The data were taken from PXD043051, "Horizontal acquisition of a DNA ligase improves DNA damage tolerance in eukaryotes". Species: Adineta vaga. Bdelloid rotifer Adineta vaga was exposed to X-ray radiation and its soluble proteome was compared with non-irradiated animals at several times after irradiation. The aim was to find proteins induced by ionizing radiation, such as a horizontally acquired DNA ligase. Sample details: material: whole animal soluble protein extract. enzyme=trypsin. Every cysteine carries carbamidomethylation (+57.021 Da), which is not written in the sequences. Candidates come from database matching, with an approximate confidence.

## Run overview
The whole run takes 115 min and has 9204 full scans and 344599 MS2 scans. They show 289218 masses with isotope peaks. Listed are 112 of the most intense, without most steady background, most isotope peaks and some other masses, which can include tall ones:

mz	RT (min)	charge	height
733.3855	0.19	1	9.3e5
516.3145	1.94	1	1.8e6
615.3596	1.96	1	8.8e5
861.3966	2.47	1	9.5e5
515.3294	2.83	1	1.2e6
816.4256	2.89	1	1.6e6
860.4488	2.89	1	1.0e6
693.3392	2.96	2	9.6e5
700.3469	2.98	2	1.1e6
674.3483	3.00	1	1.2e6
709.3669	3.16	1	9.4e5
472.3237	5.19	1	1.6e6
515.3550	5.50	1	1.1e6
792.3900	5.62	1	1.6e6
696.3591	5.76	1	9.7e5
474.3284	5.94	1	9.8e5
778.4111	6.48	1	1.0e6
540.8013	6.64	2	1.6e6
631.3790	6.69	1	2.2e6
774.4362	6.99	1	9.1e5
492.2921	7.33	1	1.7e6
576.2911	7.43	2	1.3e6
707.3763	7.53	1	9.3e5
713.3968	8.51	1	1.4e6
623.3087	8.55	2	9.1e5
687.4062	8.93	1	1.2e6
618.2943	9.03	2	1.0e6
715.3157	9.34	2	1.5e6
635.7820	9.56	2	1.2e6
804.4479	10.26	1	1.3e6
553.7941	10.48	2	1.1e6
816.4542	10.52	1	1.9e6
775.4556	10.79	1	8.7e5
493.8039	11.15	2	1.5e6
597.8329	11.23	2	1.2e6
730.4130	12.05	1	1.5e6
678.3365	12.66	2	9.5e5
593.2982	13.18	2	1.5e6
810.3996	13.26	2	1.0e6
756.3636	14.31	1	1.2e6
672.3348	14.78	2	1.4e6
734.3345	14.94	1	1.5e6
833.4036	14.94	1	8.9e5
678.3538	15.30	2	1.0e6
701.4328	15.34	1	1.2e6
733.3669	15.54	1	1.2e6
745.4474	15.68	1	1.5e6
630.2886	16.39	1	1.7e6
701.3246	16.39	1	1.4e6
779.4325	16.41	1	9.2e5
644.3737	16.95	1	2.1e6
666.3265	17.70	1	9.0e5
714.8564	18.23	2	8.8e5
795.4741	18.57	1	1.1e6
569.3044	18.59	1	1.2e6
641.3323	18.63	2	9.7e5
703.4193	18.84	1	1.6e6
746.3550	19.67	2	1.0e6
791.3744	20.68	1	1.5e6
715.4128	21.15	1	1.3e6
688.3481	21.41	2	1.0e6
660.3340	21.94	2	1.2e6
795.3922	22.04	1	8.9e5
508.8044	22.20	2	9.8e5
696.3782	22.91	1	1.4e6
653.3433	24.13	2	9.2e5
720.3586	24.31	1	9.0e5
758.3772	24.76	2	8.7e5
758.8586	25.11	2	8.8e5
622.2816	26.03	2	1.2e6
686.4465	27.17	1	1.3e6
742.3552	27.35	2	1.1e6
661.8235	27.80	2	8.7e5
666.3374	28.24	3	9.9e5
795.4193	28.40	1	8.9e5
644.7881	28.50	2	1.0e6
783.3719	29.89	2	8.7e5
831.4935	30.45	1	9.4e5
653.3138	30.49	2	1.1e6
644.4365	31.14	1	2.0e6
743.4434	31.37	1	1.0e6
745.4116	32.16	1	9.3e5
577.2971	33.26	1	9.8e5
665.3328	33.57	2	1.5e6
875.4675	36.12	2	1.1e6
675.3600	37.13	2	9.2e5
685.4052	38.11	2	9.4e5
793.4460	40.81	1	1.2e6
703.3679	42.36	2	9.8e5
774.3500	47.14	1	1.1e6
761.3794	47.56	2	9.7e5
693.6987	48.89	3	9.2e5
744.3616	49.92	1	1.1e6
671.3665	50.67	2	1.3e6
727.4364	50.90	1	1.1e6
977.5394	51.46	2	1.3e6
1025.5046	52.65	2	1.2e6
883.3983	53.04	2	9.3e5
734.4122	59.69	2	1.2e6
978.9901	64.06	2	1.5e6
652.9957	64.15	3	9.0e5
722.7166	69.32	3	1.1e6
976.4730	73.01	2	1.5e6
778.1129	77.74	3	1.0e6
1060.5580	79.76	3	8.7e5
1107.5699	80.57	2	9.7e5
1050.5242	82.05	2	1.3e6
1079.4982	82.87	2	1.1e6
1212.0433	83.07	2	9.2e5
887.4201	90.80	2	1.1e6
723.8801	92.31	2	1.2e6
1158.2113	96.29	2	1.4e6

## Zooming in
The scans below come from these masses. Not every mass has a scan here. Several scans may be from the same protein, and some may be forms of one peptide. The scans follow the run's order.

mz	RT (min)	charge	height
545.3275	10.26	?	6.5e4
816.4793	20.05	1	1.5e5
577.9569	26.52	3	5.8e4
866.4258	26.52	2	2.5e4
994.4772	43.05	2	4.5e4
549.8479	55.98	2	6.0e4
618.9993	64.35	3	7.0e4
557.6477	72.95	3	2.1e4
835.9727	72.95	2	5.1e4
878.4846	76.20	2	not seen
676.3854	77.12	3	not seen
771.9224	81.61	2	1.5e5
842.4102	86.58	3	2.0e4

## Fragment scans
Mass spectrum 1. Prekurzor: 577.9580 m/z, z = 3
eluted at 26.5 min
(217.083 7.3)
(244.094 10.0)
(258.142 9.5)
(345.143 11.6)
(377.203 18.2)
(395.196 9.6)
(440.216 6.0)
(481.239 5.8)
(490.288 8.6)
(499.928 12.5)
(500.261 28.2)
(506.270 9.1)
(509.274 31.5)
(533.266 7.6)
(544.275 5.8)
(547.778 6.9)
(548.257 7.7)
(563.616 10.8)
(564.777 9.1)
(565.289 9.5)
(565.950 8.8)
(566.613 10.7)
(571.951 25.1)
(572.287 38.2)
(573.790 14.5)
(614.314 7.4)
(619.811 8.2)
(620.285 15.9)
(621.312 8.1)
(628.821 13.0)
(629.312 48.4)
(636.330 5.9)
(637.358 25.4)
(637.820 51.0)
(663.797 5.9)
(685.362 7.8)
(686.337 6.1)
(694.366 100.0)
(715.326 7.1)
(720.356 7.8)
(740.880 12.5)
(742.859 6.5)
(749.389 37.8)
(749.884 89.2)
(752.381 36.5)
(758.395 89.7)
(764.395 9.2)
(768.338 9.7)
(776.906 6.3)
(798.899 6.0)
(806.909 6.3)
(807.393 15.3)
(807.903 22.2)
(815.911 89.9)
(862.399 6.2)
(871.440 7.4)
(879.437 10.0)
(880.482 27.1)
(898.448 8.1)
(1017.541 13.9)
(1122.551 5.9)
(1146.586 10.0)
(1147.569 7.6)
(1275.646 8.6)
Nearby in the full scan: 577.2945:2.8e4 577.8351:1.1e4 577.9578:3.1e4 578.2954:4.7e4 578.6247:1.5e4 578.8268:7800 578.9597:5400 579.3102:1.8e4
Labelled peaks:
217.083 → b2
244.094 → int. DQ
258.142 → y2-H2O
345.143 → b3
377.203 → y3
440.216 → b4-H2O
490.288 → y4
500.261 → y8-H2O++
509.274 → y8++
544.275 → y13+++
548.257 → b9++
565.289 → y9-NH3++
571.951 → p-H2O+++
572.287 → p-NH3+++
573.790 → y9++
628.821 → y10-H2O++
629.312 → y10-NH3++
637.358 → y5
637.820 → y10++
685.362 → y11-H2O++
694.366 → y11++
715.326 → b6
720.356 → b12-NH3++
749.389 → y12-H2O++
749.884 → y12-NH3++
752.381 → y6
758.395 → y12++
806.909 → y13-H2O++
807.393 → y13-NH3++
815.911 → y13++
880.482 → y7
1017.541 → y8
1146.586 → y9
Proposed peptides:
1) TDQIQEHKDFLTEK [99%]
Source protein: Mitochondrial proton/calcium exchanger protein (XAT740_LOCUS7298, A0A813YNX0, Adineta ricciae)

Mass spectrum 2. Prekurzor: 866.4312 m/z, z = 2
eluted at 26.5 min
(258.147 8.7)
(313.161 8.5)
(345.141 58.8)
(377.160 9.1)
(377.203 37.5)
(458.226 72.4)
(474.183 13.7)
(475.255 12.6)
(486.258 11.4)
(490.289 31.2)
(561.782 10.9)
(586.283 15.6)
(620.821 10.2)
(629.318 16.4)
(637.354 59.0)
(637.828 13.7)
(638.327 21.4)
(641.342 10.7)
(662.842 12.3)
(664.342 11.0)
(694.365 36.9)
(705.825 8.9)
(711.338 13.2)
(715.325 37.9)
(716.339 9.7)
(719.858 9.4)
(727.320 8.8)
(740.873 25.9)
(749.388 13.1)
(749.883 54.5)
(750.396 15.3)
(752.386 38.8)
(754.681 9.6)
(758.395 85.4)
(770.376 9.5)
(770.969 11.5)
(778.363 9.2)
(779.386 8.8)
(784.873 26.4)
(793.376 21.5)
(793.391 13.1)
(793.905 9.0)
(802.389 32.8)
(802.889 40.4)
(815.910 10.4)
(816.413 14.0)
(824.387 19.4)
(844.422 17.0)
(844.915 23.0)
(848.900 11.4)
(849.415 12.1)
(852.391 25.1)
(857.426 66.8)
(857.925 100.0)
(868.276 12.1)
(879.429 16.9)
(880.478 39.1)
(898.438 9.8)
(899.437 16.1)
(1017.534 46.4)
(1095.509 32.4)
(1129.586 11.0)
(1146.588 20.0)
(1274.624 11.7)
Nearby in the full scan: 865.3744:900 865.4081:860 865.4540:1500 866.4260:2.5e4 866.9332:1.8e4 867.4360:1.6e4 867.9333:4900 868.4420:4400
The same neutral mass as scan 1, in a different charge state and at about the same time. The peaks in common include scan 1's y6, y7, y8, y9, y10++, y11++, y12++ and y13++.
Labelled peaks:
258.147 → y2-H2O
345.141 → b3
377.203 → y3
458.226 → b4
490.289 → y4
586.283 → b5
629.318 → y10-NH3++
637.354 → y5
637.828 → y10++
638.327 → y10++ isotope
694.365 → y11++
715.325 → b6
719.858 → b12-H2O++
749.388 → y12-H2O++
749.883 → y12-NH3++
752.386 → y6
758.395 → y12++
784.873 → b13-NH3++
793.376 → b13++
815.910 → y13++
816.413 → y13++ isotope
824.387 → a7
852.391 → b7
857.426 → p-H2O++
857.925 → p-NH3++
880.478 → y7
1017.534 → y8
1095.509 → b9
1146.588 → y9
1274.624 → y10
Proposed peptides:
1) TDQIQEHKDFLTEK [99%]
Source protein: Mitochondrial proton/calcium exchanger protein (XAT740_LOCUS7298, A0A813YNX0, Adineta ricciae)

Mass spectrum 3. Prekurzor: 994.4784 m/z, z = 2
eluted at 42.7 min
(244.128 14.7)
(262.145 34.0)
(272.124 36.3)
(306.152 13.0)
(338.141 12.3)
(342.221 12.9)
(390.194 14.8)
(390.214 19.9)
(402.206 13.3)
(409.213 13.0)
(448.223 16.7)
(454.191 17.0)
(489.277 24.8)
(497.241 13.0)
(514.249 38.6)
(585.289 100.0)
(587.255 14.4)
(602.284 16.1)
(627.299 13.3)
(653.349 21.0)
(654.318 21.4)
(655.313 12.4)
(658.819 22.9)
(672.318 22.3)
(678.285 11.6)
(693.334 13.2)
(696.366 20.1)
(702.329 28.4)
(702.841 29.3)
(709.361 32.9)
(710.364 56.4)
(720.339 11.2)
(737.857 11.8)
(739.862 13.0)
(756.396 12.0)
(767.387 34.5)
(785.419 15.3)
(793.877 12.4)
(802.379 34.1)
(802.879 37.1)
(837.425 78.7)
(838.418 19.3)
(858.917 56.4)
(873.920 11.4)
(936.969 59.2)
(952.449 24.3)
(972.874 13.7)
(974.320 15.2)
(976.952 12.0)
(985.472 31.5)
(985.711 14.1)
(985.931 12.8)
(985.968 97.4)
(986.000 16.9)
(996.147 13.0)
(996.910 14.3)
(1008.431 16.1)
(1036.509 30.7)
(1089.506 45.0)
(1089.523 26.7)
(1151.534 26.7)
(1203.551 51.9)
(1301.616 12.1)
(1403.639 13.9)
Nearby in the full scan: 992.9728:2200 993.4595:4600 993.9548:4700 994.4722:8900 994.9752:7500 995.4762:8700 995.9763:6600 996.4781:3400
Labelled peaks:
244.128 → a3
272.124 → b3
390.214 → y3
448.223 → int. QGYV
489.277 → y4
514.249 → b5
585.289 → b6
602.284 → y10++
654.318 → b7-H2O
658.819 → y11++
672.318 → b7
693.334 → y12-H2O++
702.329 → y12++
709.361 → y6
737.857 → y13++
767.387 → b8-H2O
785.419 → b8
793.877 → y14-NH3++
802.379 → y14++
802.879 → y14++ isotope
837.425 → y7
858.917 → y15++
936.969 → y17++
952.449 → y8
985.472 → p-H2O++
985.968 → p-NH3++
1036.509 → b10
1089.506 → y9
1151.534 → b11
1203.551 → y10
Proposed peptides:
1) DGVIEASINHDQGYVQSR [75%]

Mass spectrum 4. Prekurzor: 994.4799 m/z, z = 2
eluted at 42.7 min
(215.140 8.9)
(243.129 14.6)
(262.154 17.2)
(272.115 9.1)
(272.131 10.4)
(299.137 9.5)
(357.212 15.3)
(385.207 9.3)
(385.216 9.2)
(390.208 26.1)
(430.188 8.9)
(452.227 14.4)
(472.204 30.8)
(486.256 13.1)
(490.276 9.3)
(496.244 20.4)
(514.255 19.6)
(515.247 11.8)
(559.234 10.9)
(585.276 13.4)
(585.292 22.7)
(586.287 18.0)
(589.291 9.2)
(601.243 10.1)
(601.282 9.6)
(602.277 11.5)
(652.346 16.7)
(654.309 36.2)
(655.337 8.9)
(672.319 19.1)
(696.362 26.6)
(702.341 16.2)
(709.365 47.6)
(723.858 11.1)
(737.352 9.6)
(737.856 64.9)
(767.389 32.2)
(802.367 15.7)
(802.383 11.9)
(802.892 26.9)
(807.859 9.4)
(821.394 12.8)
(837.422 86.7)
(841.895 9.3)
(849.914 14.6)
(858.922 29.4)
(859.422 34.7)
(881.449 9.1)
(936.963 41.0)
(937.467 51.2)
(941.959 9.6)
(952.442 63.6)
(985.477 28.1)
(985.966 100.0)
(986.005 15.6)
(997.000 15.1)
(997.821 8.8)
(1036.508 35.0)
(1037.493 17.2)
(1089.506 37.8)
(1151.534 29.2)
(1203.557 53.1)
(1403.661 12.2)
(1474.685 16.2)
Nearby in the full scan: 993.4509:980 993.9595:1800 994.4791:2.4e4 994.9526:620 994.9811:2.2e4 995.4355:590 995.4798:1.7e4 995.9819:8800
Labelled peaks:
262.154 → y2
357.212 → a4
385.207 → b4
390.208 → y3
452.227 → int. SINH
486.256 → a5
496.244 → b5-H2O
514.255 → b5
585.292 → b6
602.277 → y10++
652.346 → y5
654.309 → b7-H2O
672.319 → b7
702.341 → y12++
709.365 → y6
737.856 → y13++
767.389 → b8-H2O
802.383 → y14++
837.422 → y7
849.914 → y15-H2O++
858.922 → y15++
859.422 → y15++ isotope
881.449 → b9-H2O
936.963 → y17++
937.467 → y17++ isotope
952.442 → y8
985.477 → p-H2O++
985.966 → p-NH3++
1036.508 → b10
1089.506 → y9
1151.534 → b11
1203.557 → y10
1403.661 → y12
1474.685 → y13
Proposed peptides:
1) DGVIEASINHDQGYVQSR [75%]

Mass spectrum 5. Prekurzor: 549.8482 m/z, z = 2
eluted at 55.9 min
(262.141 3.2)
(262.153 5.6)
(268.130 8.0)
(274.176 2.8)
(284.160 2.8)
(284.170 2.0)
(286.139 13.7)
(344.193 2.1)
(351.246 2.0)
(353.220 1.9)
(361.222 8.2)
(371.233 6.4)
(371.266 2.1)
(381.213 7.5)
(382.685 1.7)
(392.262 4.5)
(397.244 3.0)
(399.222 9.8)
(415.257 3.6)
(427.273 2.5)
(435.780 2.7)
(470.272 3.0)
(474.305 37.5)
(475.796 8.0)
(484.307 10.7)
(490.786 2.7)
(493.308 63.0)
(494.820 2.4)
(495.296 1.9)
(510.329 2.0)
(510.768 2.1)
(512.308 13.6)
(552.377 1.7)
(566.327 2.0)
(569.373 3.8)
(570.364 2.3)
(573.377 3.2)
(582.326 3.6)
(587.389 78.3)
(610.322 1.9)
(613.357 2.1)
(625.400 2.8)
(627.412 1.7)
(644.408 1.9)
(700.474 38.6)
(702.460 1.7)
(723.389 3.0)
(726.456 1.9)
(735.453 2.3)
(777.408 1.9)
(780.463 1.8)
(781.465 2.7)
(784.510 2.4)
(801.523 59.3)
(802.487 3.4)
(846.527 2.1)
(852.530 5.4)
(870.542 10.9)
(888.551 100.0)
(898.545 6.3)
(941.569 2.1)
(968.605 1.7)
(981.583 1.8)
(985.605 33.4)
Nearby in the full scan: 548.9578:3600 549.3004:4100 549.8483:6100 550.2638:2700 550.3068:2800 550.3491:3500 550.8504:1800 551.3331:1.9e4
Labelled peaks:
262.153 → y2
268.130 → int. PST-H2O
286.139 → int. PST
344.193 → y3-NH3
361.222 → y3
381.213 → b4-H2O
392.262 → y7-H2O++
399.222 → b4
415.257 → int. STIL
435.780 → y8-H2O++
474.305 → y4
484.307 → y9-H2O++
493.308 → y9++
512.308 → b5
569.373 → y5-H2O
570.364 → y5-NH3
587.389 → y5
625.400 → b6
700.474 → y6
801.523 → y7
870.542 → y8-H2O
888.551 → y8
985.605 → y9
Proposed peptides:
1) IPSTILLVSR [99%]
Source protein: Mitochondrial proton/calcium exchanger protein (XAT740_LOCUS7298, A0A813YNX0, Adineta ricciae)

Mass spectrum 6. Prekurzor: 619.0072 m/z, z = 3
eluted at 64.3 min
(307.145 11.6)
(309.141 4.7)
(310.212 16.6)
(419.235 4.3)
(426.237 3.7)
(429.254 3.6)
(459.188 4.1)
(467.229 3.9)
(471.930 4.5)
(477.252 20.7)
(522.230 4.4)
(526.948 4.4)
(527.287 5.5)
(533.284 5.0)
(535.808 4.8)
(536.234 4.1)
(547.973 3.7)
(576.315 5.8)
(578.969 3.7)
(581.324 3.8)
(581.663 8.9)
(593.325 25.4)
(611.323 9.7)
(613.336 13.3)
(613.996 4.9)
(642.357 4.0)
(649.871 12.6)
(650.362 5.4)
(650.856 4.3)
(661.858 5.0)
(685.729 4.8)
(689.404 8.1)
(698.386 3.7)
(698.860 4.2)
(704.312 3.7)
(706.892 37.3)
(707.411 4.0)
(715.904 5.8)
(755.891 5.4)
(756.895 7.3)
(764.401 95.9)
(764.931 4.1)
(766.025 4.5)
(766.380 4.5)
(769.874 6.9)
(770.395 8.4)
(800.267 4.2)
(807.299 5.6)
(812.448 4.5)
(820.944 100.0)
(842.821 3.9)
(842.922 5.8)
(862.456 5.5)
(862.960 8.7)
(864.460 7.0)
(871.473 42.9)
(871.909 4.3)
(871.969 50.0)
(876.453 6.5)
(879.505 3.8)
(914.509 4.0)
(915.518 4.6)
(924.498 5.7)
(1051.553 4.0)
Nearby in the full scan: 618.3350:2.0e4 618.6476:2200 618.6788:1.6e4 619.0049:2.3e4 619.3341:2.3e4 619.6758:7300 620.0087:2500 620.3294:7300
Labelled peaks:
307.145 → y2
310.212 → b3-H2O
477.252 → y4
527.287 → y9-NH3++
535.808 → y9++
576.315 → y5
593.325 → y10++
613.336 → p-NH3+++
649.871 → y11++
689.404 → y6
698.386 → y12-NH3++
706.892 → y12++
755.891 → y13-NH3++
764.401 → y13++
820.944 → y14++
862.456 → y15-H2O++
862.960 → y15-NH3++
871.473 → y15++
871.969 → y15++ isotope
914.509 → y8
915.518 → y8 isotope
Proposed peptides:
1) LTLDNLDRPQLVGLCK [99%]
Source protein: Mitochondrial proton/calcium exchanger protein (XAT740_LOCUS7298, A0A813YNX0, Adineta ricciae)

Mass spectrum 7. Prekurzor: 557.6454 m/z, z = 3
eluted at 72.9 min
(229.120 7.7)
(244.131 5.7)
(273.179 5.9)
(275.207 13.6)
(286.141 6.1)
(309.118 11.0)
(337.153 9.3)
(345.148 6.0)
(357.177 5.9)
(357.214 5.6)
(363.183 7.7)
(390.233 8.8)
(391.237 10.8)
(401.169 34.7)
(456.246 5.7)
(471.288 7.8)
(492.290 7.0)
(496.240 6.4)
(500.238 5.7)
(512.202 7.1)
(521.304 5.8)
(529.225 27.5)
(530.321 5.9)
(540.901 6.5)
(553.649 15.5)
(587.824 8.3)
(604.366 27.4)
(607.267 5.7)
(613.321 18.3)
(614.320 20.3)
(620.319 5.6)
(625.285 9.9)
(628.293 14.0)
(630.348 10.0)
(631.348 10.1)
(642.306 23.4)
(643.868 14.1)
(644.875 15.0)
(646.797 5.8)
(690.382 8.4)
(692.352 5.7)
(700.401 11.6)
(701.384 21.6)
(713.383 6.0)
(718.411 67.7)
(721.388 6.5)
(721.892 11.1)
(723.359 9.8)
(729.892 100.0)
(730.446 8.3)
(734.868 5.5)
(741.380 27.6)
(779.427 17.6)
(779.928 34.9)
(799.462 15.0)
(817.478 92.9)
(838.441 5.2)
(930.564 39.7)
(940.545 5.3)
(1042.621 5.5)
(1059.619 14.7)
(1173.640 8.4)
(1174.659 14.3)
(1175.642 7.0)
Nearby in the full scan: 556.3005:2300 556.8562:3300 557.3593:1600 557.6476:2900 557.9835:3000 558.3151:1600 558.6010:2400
Labelled peaks:
229.120 → int. DL
244.131 → int. DK
275.207 → y2
286.141 → int. GDL
357.177 → int. LDQ
357.214 → int. LDK
390.233 → y3
401.169 → int. GDLD
456.246 → int. DQIV
521.304 → y9-NH3++
604.366 → y5
613.321 → b6
643.868 → y11++
700.401 → y6-H2O
701.384 → y12++
713.383 → a7
718.411 → y6
721.388 → y13-NH3++
721.892 → y13-NH3++ isotope
723.359 → b7-H2O
729.892 → y13++
741.380 → b7
779.427 → y14++
799.462 → y7-H2O
817.478 → y7
930.564 → y8
1173.640 → y10
Proposed peptides:
1) LVGDLDQIVNTLDKK [90%]
Source protein: Mitochondrial proton/calcium exchanger protein (XAT740_LOCUS7298, A0A813YNX0, Adineta ricciae)

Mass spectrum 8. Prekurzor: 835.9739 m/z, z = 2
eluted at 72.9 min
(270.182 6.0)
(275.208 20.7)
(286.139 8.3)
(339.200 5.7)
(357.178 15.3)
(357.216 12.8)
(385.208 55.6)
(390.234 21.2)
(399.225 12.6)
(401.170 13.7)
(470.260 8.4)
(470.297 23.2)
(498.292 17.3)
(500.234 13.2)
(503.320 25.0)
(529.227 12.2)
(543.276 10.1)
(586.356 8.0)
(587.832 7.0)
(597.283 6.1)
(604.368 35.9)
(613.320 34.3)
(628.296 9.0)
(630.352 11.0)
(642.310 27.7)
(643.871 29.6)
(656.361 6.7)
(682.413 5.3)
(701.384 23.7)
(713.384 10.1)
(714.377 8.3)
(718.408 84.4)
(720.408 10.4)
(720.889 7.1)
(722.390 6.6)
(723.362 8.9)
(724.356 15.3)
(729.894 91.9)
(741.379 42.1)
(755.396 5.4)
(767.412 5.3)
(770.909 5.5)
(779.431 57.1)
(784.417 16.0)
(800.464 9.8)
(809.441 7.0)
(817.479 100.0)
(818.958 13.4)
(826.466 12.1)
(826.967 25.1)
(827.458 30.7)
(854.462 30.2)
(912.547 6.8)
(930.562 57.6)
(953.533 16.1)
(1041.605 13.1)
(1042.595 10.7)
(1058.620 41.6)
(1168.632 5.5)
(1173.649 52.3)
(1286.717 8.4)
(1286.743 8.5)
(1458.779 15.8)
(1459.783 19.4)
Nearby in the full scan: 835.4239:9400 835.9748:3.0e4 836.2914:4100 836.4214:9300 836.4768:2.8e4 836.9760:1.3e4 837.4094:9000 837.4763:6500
Same neutral mass as scan 7, at another charge and at about the same time. Recurring here: scan 7's y6, y7, y8, y10, y11++, y12++, y13++ and y14++.
Labelled peaks:
270.182 → b3
275.208 → y2
286.139 → int. GDL
357.178 → int. LDQ
357.216 → a4
385.208 → b4
390.234 → y3
401.170 → int. GDLD
470.260 → int. LDQI
470.297 → a5
498.292 → b5
503.320 → y4
586.356 → y5-H2O
604.368 → y5
613.320 → b6
643.871 → y11++
701.384 → y12++
713.384 → a7
718.408 → y6
720.889 → y13-H2O++
723.362 → b7-H2O
724.356 → b7-NH3
729.894 → y13++
741.379 → b7
770.909 → y14-NH3++
779.431 → y14++
817.479 → y7
826.466 → a8
826.967 → p-H2O++
827.458 → p-NH3++
854.462 → b8
912.547 → y8-H2O
930.562 → y8
953.533 → b9
1058.620 → y9
1168.632 → b11
1173.649 → y10
1286.743 → y11
1458.779 → y13
1459.783 → y13 isotope
Proposed peptides:
1) LVGDLDQIVNTLDKK [99%]
Source protein: Mitochondrial proton/calcium exchanger protein (XAT740_LOCUS7298, A0A813YNX0, Adineta ricciae)

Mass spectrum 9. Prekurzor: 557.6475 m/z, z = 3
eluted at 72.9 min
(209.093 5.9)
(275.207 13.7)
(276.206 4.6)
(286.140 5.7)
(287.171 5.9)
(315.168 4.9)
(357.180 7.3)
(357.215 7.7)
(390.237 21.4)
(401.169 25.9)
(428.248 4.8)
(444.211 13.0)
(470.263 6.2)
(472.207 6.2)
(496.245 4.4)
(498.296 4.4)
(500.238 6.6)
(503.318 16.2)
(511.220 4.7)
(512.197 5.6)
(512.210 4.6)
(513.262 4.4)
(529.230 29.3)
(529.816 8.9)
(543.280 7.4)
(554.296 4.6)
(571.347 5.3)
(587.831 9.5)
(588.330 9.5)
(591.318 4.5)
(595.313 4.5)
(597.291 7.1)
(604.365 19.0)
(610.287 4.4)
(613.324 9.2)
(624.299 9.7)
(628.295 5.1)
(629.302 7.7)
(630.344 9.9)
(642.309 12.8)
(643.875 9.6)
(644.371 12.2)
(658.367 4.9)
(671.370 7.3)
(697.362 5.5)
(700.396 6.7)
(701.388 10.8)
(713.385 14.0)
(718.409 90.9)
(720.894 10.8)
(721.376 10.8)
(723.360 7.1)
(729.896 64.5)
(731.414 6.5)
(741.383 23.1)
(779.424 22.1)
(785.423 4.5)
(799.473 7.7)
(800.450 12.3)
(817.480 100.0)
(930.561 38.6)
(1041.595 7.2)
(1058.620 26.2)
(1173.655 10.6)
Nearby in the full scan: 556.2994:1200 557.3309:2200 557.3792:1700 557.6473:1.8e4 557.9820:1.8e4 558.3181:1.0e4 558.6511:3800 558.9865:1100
The same precursor as scan 7 and at about the same time. The peaks in common include scan 7's y6, y7, y8, y10, y11++, y12++, y13++ and y14++.
Labelled peaks:
275.207 → y2
286.140 → int. GDL
315.168 → int. VNT
357.180 → int. LDQ
357.215 → int. LDK
390.237 → y3
401.169 → int. GDLD
444.211 → int. NTLD
470.263 → int. LDQI
472.207 → int. DLDQ
498.296 → b5
503.318 → y4
529.816 → y9++
595.313 → b6-H2O
604.365 → y5
613.324 → b6
643.875 → y11++
644.371 → y11++ isotope
700.396 → y6-H2O
701.388 → y12++
713.385 → a7
718.409 → y6
720.894 → y13-H2O++
721.376 → y13-NH3++
723.360 → b7-H2O
729.896 → y13++
741.383 → b7
779.424 → y14++
799.473 → y7-H2O
800.450 → y7-NH3
817.480 → y7
930.561 → y8
1041.595 → y9-NH3
1058.620 → y9
1173.655 → y10
Proposed peptides:
1) LVGDLDQIVNTLDKK [99%]
Source protein: Mitochondrial proton/calcium exchanger protein (XAT740_LOCUS7298, A0A813YNX0, Adineta ricciae)

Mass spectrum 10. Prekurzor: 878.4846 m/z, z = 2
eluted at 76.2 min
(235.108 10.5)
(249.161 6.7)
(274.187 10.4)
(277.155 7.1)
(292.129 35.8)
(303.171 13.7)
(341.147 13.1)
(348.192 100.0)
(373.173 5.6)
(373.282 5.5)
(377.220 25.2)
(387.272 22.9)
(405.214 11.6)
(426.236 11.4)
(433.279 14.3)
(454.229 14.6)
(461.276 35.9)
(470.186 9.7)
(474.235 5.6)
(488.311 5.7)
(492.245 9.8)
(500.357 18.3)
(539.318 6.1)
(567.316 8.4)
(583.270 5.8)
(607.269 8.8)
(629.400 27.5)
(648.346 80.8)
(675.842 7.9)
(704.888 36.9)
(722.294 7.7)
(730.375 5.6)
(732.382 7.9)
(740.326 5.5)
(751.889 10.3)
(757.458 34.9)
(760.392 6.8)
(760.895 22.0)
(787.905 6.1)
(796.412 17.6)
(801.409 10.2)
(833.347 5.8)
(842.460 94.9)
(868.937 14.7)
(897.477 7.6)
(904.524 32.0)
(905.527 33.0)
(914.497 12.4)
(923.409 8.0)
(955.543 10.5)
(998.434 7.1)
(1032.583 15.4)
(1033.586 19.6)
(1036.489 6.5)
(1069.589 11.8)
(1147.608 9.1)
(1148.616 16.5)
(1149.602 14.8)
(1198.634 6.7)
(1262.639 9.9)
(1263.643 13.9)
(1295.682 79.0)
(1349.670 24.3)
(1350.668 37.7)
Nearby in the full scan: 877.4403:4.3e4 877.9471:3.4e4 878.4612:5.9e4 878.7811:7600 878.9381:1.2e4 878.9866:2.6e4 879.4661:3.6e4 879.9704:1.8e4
Labelled peaks:
249.161 → int. LY-CO
277.155 → int. LY
341.147 → int. PEN
348.192 → b3
373.282 → y3
433.279 → a4
454.229 → int. LPEN
461.276 → b4
470.186 → int. PQED
488.311 → y4
583.270 → int. PQEDI
648.346 → y11++
704.888 → y12++
801.409 → b7
842.460 → y7
897.477 → b8-NH3
914.497 → b8
955.543 → y8
1069.589 → y9
1198.634 → y10
1295.682 → y11
Proposed peptides:
1) ALYLPENIPQEDILK [99%]
Source protein: Mitochondrial proton/calcium exchanger protein (XAT740_LOCUS7298, A0A813YNX0, Adineta ricciae)

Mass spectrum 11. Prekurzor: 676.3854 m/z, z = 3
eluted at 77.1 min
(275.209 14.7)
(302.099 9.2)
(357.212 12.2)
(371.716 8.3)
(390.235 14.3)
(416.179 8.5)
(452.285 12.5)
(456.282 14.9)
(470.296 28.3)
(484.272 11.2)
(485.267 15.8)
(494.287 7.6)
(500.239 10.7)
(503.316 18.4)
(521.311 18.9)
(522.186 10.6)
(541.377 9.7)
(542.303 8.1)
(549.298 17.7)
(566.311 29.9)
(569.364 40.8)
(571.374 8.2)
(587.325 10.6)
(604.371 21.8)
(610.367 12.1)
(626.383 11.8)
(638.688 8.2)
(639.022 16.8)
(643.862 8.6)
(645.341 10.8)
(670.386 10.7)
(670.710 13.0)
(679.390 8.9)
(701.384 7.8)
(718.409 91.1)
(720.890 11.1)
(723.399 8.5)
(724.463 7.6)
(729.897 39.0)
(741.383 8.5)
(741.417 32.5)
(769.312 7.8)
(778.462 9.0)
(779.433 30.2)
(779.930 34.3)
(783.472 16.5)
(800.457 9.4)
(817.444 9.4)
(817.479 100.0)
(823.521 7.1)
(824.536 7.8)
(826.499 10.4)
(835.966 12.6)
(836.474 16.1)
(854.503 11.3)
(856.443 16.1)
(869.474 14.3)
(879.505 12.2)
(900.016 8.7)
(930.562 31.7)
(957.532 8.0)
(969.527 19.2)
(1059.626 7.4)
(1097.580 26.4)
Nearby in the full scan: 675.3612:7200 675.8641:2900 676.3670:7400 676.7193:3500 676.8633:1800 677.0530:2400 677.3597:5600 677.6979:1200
Relative to scan 8, the neutral mass is about 356.20 Da heavier. Recurring here: scan 8's y5, y6, y7, y8, y11++, y12++, y13++ and y14++. Shifted by that mass: that scan's b3 to 626.383 (b6 here), b4 to 741.417 (b7 here), b5 to 854.503 (b8 here), b6 to 969.527 (b9 here), b7 to 1097.580 (b10 here).
Labelled peaks:
275.209 → y2
357.212 → b3
390.235 → y3
452.285 → b4-H2O
456.282 → int. DKLV
470.296 → b4
485.267 → b9++
503.316 → y4
521.311 → y9-NH3++
549.298 → b10++
569.364 → b5
587.325 → y10++
604.371 → y5
626.383 → b6
638.688 → y17+++
639.022 → y17+++ isotope
643.862 → y11++
670.386 → p-H2O+++
670.710 → p-NH3+++
701.384 → y12++
718.409 → y6
720.890 → y13-H2O++
723.399 → b7-H2O
729.897 → y13++
741.417 → b7
779.433 → y14++
779.930 → y14++ isotope
800.457 → y7-NH3
817.479 → y7
826.499 → a8
835.966 → y15++
836.474 → b8-H2O
854.503 → b8
900.016 → y16++
930.562 → y8
957.532 → y17++
969.527 → b9
1097.580 → b10
Proposed peptides:
1) IDKLVGDLDQIVNTLDKK [99%]
Source protein: Mitochondrial proton/calcium exchanger protein (XAT740_LOCUS7298, A0A813YNX0, Adineta ricciae)

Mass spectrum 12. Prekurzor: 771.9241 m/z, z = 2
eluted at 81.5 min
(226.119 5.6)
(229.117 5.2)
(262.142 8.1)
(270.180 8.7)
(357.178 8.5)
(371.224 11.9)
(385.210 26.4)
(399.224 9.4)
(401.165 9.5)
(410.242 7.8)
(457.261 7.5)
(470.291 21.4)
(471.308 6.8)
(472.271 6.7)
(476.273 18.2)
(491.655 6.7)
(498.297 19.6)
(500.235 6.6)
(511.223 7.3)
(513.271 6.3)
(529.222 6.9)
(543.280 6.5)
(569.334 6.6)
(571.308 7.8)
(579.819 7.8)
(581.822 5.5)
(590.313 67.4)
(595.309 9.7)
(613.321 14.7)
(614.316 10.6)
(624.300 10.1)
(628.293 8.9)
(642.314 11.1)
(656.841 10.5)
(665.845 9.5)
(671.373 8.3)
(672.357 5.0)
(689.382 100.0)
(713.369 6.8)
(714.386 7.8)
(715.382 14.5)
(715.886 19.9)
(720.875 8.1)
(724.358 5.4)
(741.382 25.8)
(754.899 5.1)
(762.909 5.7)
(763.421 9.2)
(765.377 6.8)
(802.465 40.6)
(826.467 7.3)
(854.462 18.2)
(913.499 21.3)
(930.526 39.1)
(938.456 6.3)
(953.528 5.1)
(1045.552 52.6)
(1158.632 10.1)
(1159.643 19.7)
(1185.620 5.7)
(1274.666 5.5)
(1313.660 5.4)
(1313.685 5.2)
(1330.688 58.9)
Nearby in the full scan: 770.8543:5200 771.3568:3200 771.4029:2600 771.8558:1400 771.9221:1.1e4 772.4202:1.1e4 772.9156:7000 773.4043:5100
Against scan 7, the neutral mass is about 128.08 Da lighter. Shared peaks include scan 7's b6 and b7. Moved by the same mass, divided by the ion's charge: scan 7's y7 to 689.382 (y6 here), y8 to 802.465 (y7 here), y10 to 1045.552 (y9 here), y11++ to 579.819 (y10++ here), y13++ to 665.845 (y12++ here).
Labelled peaks:
229.117 → int. DL
262.142 → y2
270.180 → b3
357.178 → int. LDQ
385.210 → b4
401.165 → int. GDLD
457.261 → y8-NH3++
476.273 → y4
498.297 → b5
571.308 → y10-NH3++
579.819 → y10++
590.313 → y5
595.309 → b6-H2O
613.321 → b6
656.841 → y12-H2O++
665.845 → y12++
671.373 → y6-H2O
672.357 → y6-NH3
689.382 → y6
715.382 → y13++
715.886 → y13++ isotope
724.358 → b7-NH3
741.382 → b7
762.909 → p-H2O++
763.421 → p-NH3++
802.465 → y7
826.467 → a8
854.462 → b8
913.499 → y8-NH3
930.526 → y8
953.528 → b9
1045.552 → y9
1158.632 → y10
1313.660 → y12-NH3
1330.688 → y12
Proposed peptides:
1) LVGDLDQIVNTLDK [99%]
Source protein: Mitochondrial proton/calcium exchanger protein (XAT740_LOCUS7298, A0A813YNX0, Adineta ricciae)

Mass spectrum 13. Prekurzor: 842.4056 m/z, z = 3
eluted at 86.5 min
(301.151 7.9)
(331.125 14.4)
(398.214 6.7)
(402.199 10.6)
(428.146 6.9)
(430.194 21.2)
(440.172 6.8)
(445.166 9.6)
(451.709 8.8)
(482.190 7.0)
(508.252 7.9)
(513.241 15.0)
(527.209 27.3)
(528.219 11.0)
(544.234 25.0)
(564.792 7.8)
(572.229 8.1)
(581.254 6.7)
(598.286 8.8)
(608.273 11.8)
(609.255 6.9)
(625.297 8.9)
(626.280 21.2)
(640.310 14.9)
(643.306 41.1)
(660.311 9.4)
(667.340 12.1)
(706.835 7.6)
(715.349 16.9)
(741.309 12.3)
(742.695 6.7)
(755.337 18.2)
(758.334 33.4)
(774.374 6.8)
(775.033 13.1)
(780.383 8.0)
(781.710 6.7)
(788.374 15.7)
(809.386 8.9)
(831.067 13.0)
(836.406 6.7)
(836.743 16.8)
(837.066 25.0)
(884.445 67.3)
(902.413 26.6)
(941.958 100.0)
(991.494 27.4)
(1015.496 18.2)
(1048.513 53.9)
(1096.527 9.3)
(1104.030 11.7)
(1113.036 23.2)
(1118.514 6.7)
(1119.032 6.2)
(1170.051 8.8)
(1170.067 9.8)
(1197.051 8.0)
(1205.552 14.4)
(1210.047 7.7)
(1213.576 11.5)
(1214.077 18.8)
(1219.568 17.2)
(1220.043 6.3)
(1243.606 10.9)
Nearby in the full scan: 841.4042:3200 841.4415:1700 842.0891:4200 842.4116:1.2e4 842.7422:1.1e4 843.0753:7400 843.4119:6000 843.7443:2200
Labelled peaks:
301.151 → b3
398.214 → y3
445.166 → int. SNQS[Formyl]
451.709 → y7++
508.252 → y8++
513.241 → y4
527.209 → b5-NH3
528.219 → int. QFDH
544.234 → b5
564.792 → y9++
660.311 → y5
706.835 → y11-NH3++
715.349 → y11++
788.374 → y6
809.386 → y20+++
836.406 → p-H2O+++
836.743 → p-H2O+++ isotope
902.413 → y7
991.494 → y16++
1015.496 → y8
1096.527 → b10
1104.030 → y18-H2O++
1113.036 → y18++
1170.051 → y19++
1213.576 → y20++
1214.077 → y20++ isotope
1243.606 → y10
Proposed peptides:
1) VSNQS[Formyl]LDPQVWDIINQFDHNK [85%]
Source protein: Mitochondrial proton/calcium exchanger protein (XAT740_LOCUS7298, A0A813YNX0, Adineta ricciae)

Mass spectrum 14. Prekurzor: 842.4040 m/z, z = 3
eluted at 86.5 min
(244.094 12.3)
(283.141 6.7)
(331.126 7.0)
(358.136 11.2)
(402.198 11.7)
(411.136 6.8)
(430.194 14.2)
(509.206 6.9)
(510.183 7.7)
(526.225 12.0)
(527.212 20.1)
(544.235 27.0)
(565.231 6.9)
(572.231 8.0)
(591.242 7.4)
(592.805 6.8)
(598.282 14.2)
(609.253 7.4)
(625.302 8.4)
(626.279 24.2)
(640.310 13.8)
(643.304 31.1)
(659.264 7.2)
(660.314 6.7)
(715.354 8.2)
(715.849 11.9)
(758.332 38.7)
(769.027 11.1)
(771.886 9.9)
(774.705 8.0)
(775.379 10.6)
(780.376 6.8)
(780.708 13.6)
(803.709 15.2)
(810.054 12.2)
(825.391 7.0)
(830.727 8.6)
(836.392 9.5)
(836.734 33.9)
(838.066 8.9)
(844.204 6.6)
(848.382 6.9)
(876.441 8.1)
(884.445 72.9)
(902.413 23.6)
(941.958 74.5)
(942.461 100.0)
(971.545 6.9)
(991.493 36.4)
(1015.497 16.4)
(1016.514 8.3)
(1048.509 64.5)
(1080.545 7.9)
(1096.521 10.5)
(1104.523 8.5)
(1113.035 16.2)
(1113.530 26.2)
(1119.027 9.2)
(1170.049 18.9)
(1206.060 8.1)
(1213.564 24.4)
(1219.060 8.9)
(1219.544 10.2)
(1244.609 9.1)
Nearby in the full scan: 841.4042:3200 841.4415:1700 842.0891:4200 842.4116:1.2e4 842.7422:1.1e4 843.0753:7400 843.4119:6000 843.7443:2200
Labelled peaks:
283.141 → b3-H2O
358.136 → int. NQS[Formyl]
526.225 → b5-H2O
527.212 → b5-NH3
544.235 → b5
660.314 → y5
715.354 → y11++
780.376 → y19+++
780.708 → y19+++ isotope
836.392 → p-H2O+++
836.734 → p-NH3+++
902.413 → y7
991.493 → y16++
1015.497 → y8
1096.521 → b10
1104.523 → y18-NH3++
1113.035 → y18++
1113.530 → y18++ isotope
1170.049 → y19++
1213.564 → y20++
Proposed peptides:
1) VSNQS[Formyl]LDPQVWDIINQFDHNK [40%]
Source protein: Mitochondrial proton/calcium exchanger protein (XAT740_LOCUS7298, A0A813YNX0, Adineta ricciae), if the peptide is right

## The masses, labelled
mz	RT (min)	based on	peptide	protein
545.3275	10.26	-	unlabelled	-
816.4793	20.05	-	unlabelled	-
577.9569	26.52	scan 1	TDQIQEHKDFLTEK	Mitochondrial proton/calcium exchanger protein (A0A813YNX0)
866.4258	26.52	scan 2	TDQIQEHKDFLTEK	Mitochondrial proton/calcium exchanger protein (A0A813YNX0)
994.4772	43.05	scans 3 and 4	DGVIEASINHDQGYVQSR (uncertain)	-
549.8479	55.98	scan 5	IPSTILLVSR	Mitochondrial proton/calcium exchanger protein (A0A813YNX0)
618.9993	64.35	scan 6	LTLDNLDRPQLVGLCK	Mitochondrial proton/calcium exchanger protein (A0A813YNX0)
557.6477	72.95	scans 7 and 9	LVGDLDQIVNTLDKK	Mitochondrial proton/calcium exchanger protein (A0A813YNX0)
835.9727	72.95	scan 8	LVGDLDQIVNTLDKK	Mitochondrial proton/calcium exchanger protein (A0A813YNX0)
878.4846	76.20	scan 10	ALYLPENIPQEDILK	Mitochondrial proton/calcium exchanger protein (A0A813YNX0)
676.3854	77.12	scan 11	IDKLVGDLDQIVNTLDKK	Mitochondrial proton/calcium exchanger protein (A0A813YNX0)
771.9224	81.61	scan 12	LVGDLDQIVNTLDK	Mitochondrial proton/calcium exchanger protein (A0A813YNX0)
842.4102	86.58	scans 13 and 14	VSNQS[Formyl]LDPQVWDIINQFDHNK	Mitochondrial proton/calcium exchanger protein (A0A813YNX0)

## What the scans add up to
- Scans 1, 2, 5, 6, 7, 8, 9, 10, 11, 12 and 13: 8 peptides of Mitochondrial proton/calcium exchanger protein (XAT740_LOCUS7298, A0A813YNX0, Adineta ricciae). These scans cover residues 560-575, 654-678, 849-866, 889-902 and 922-942 of its 1007 residues. Scan 14 may belong here too.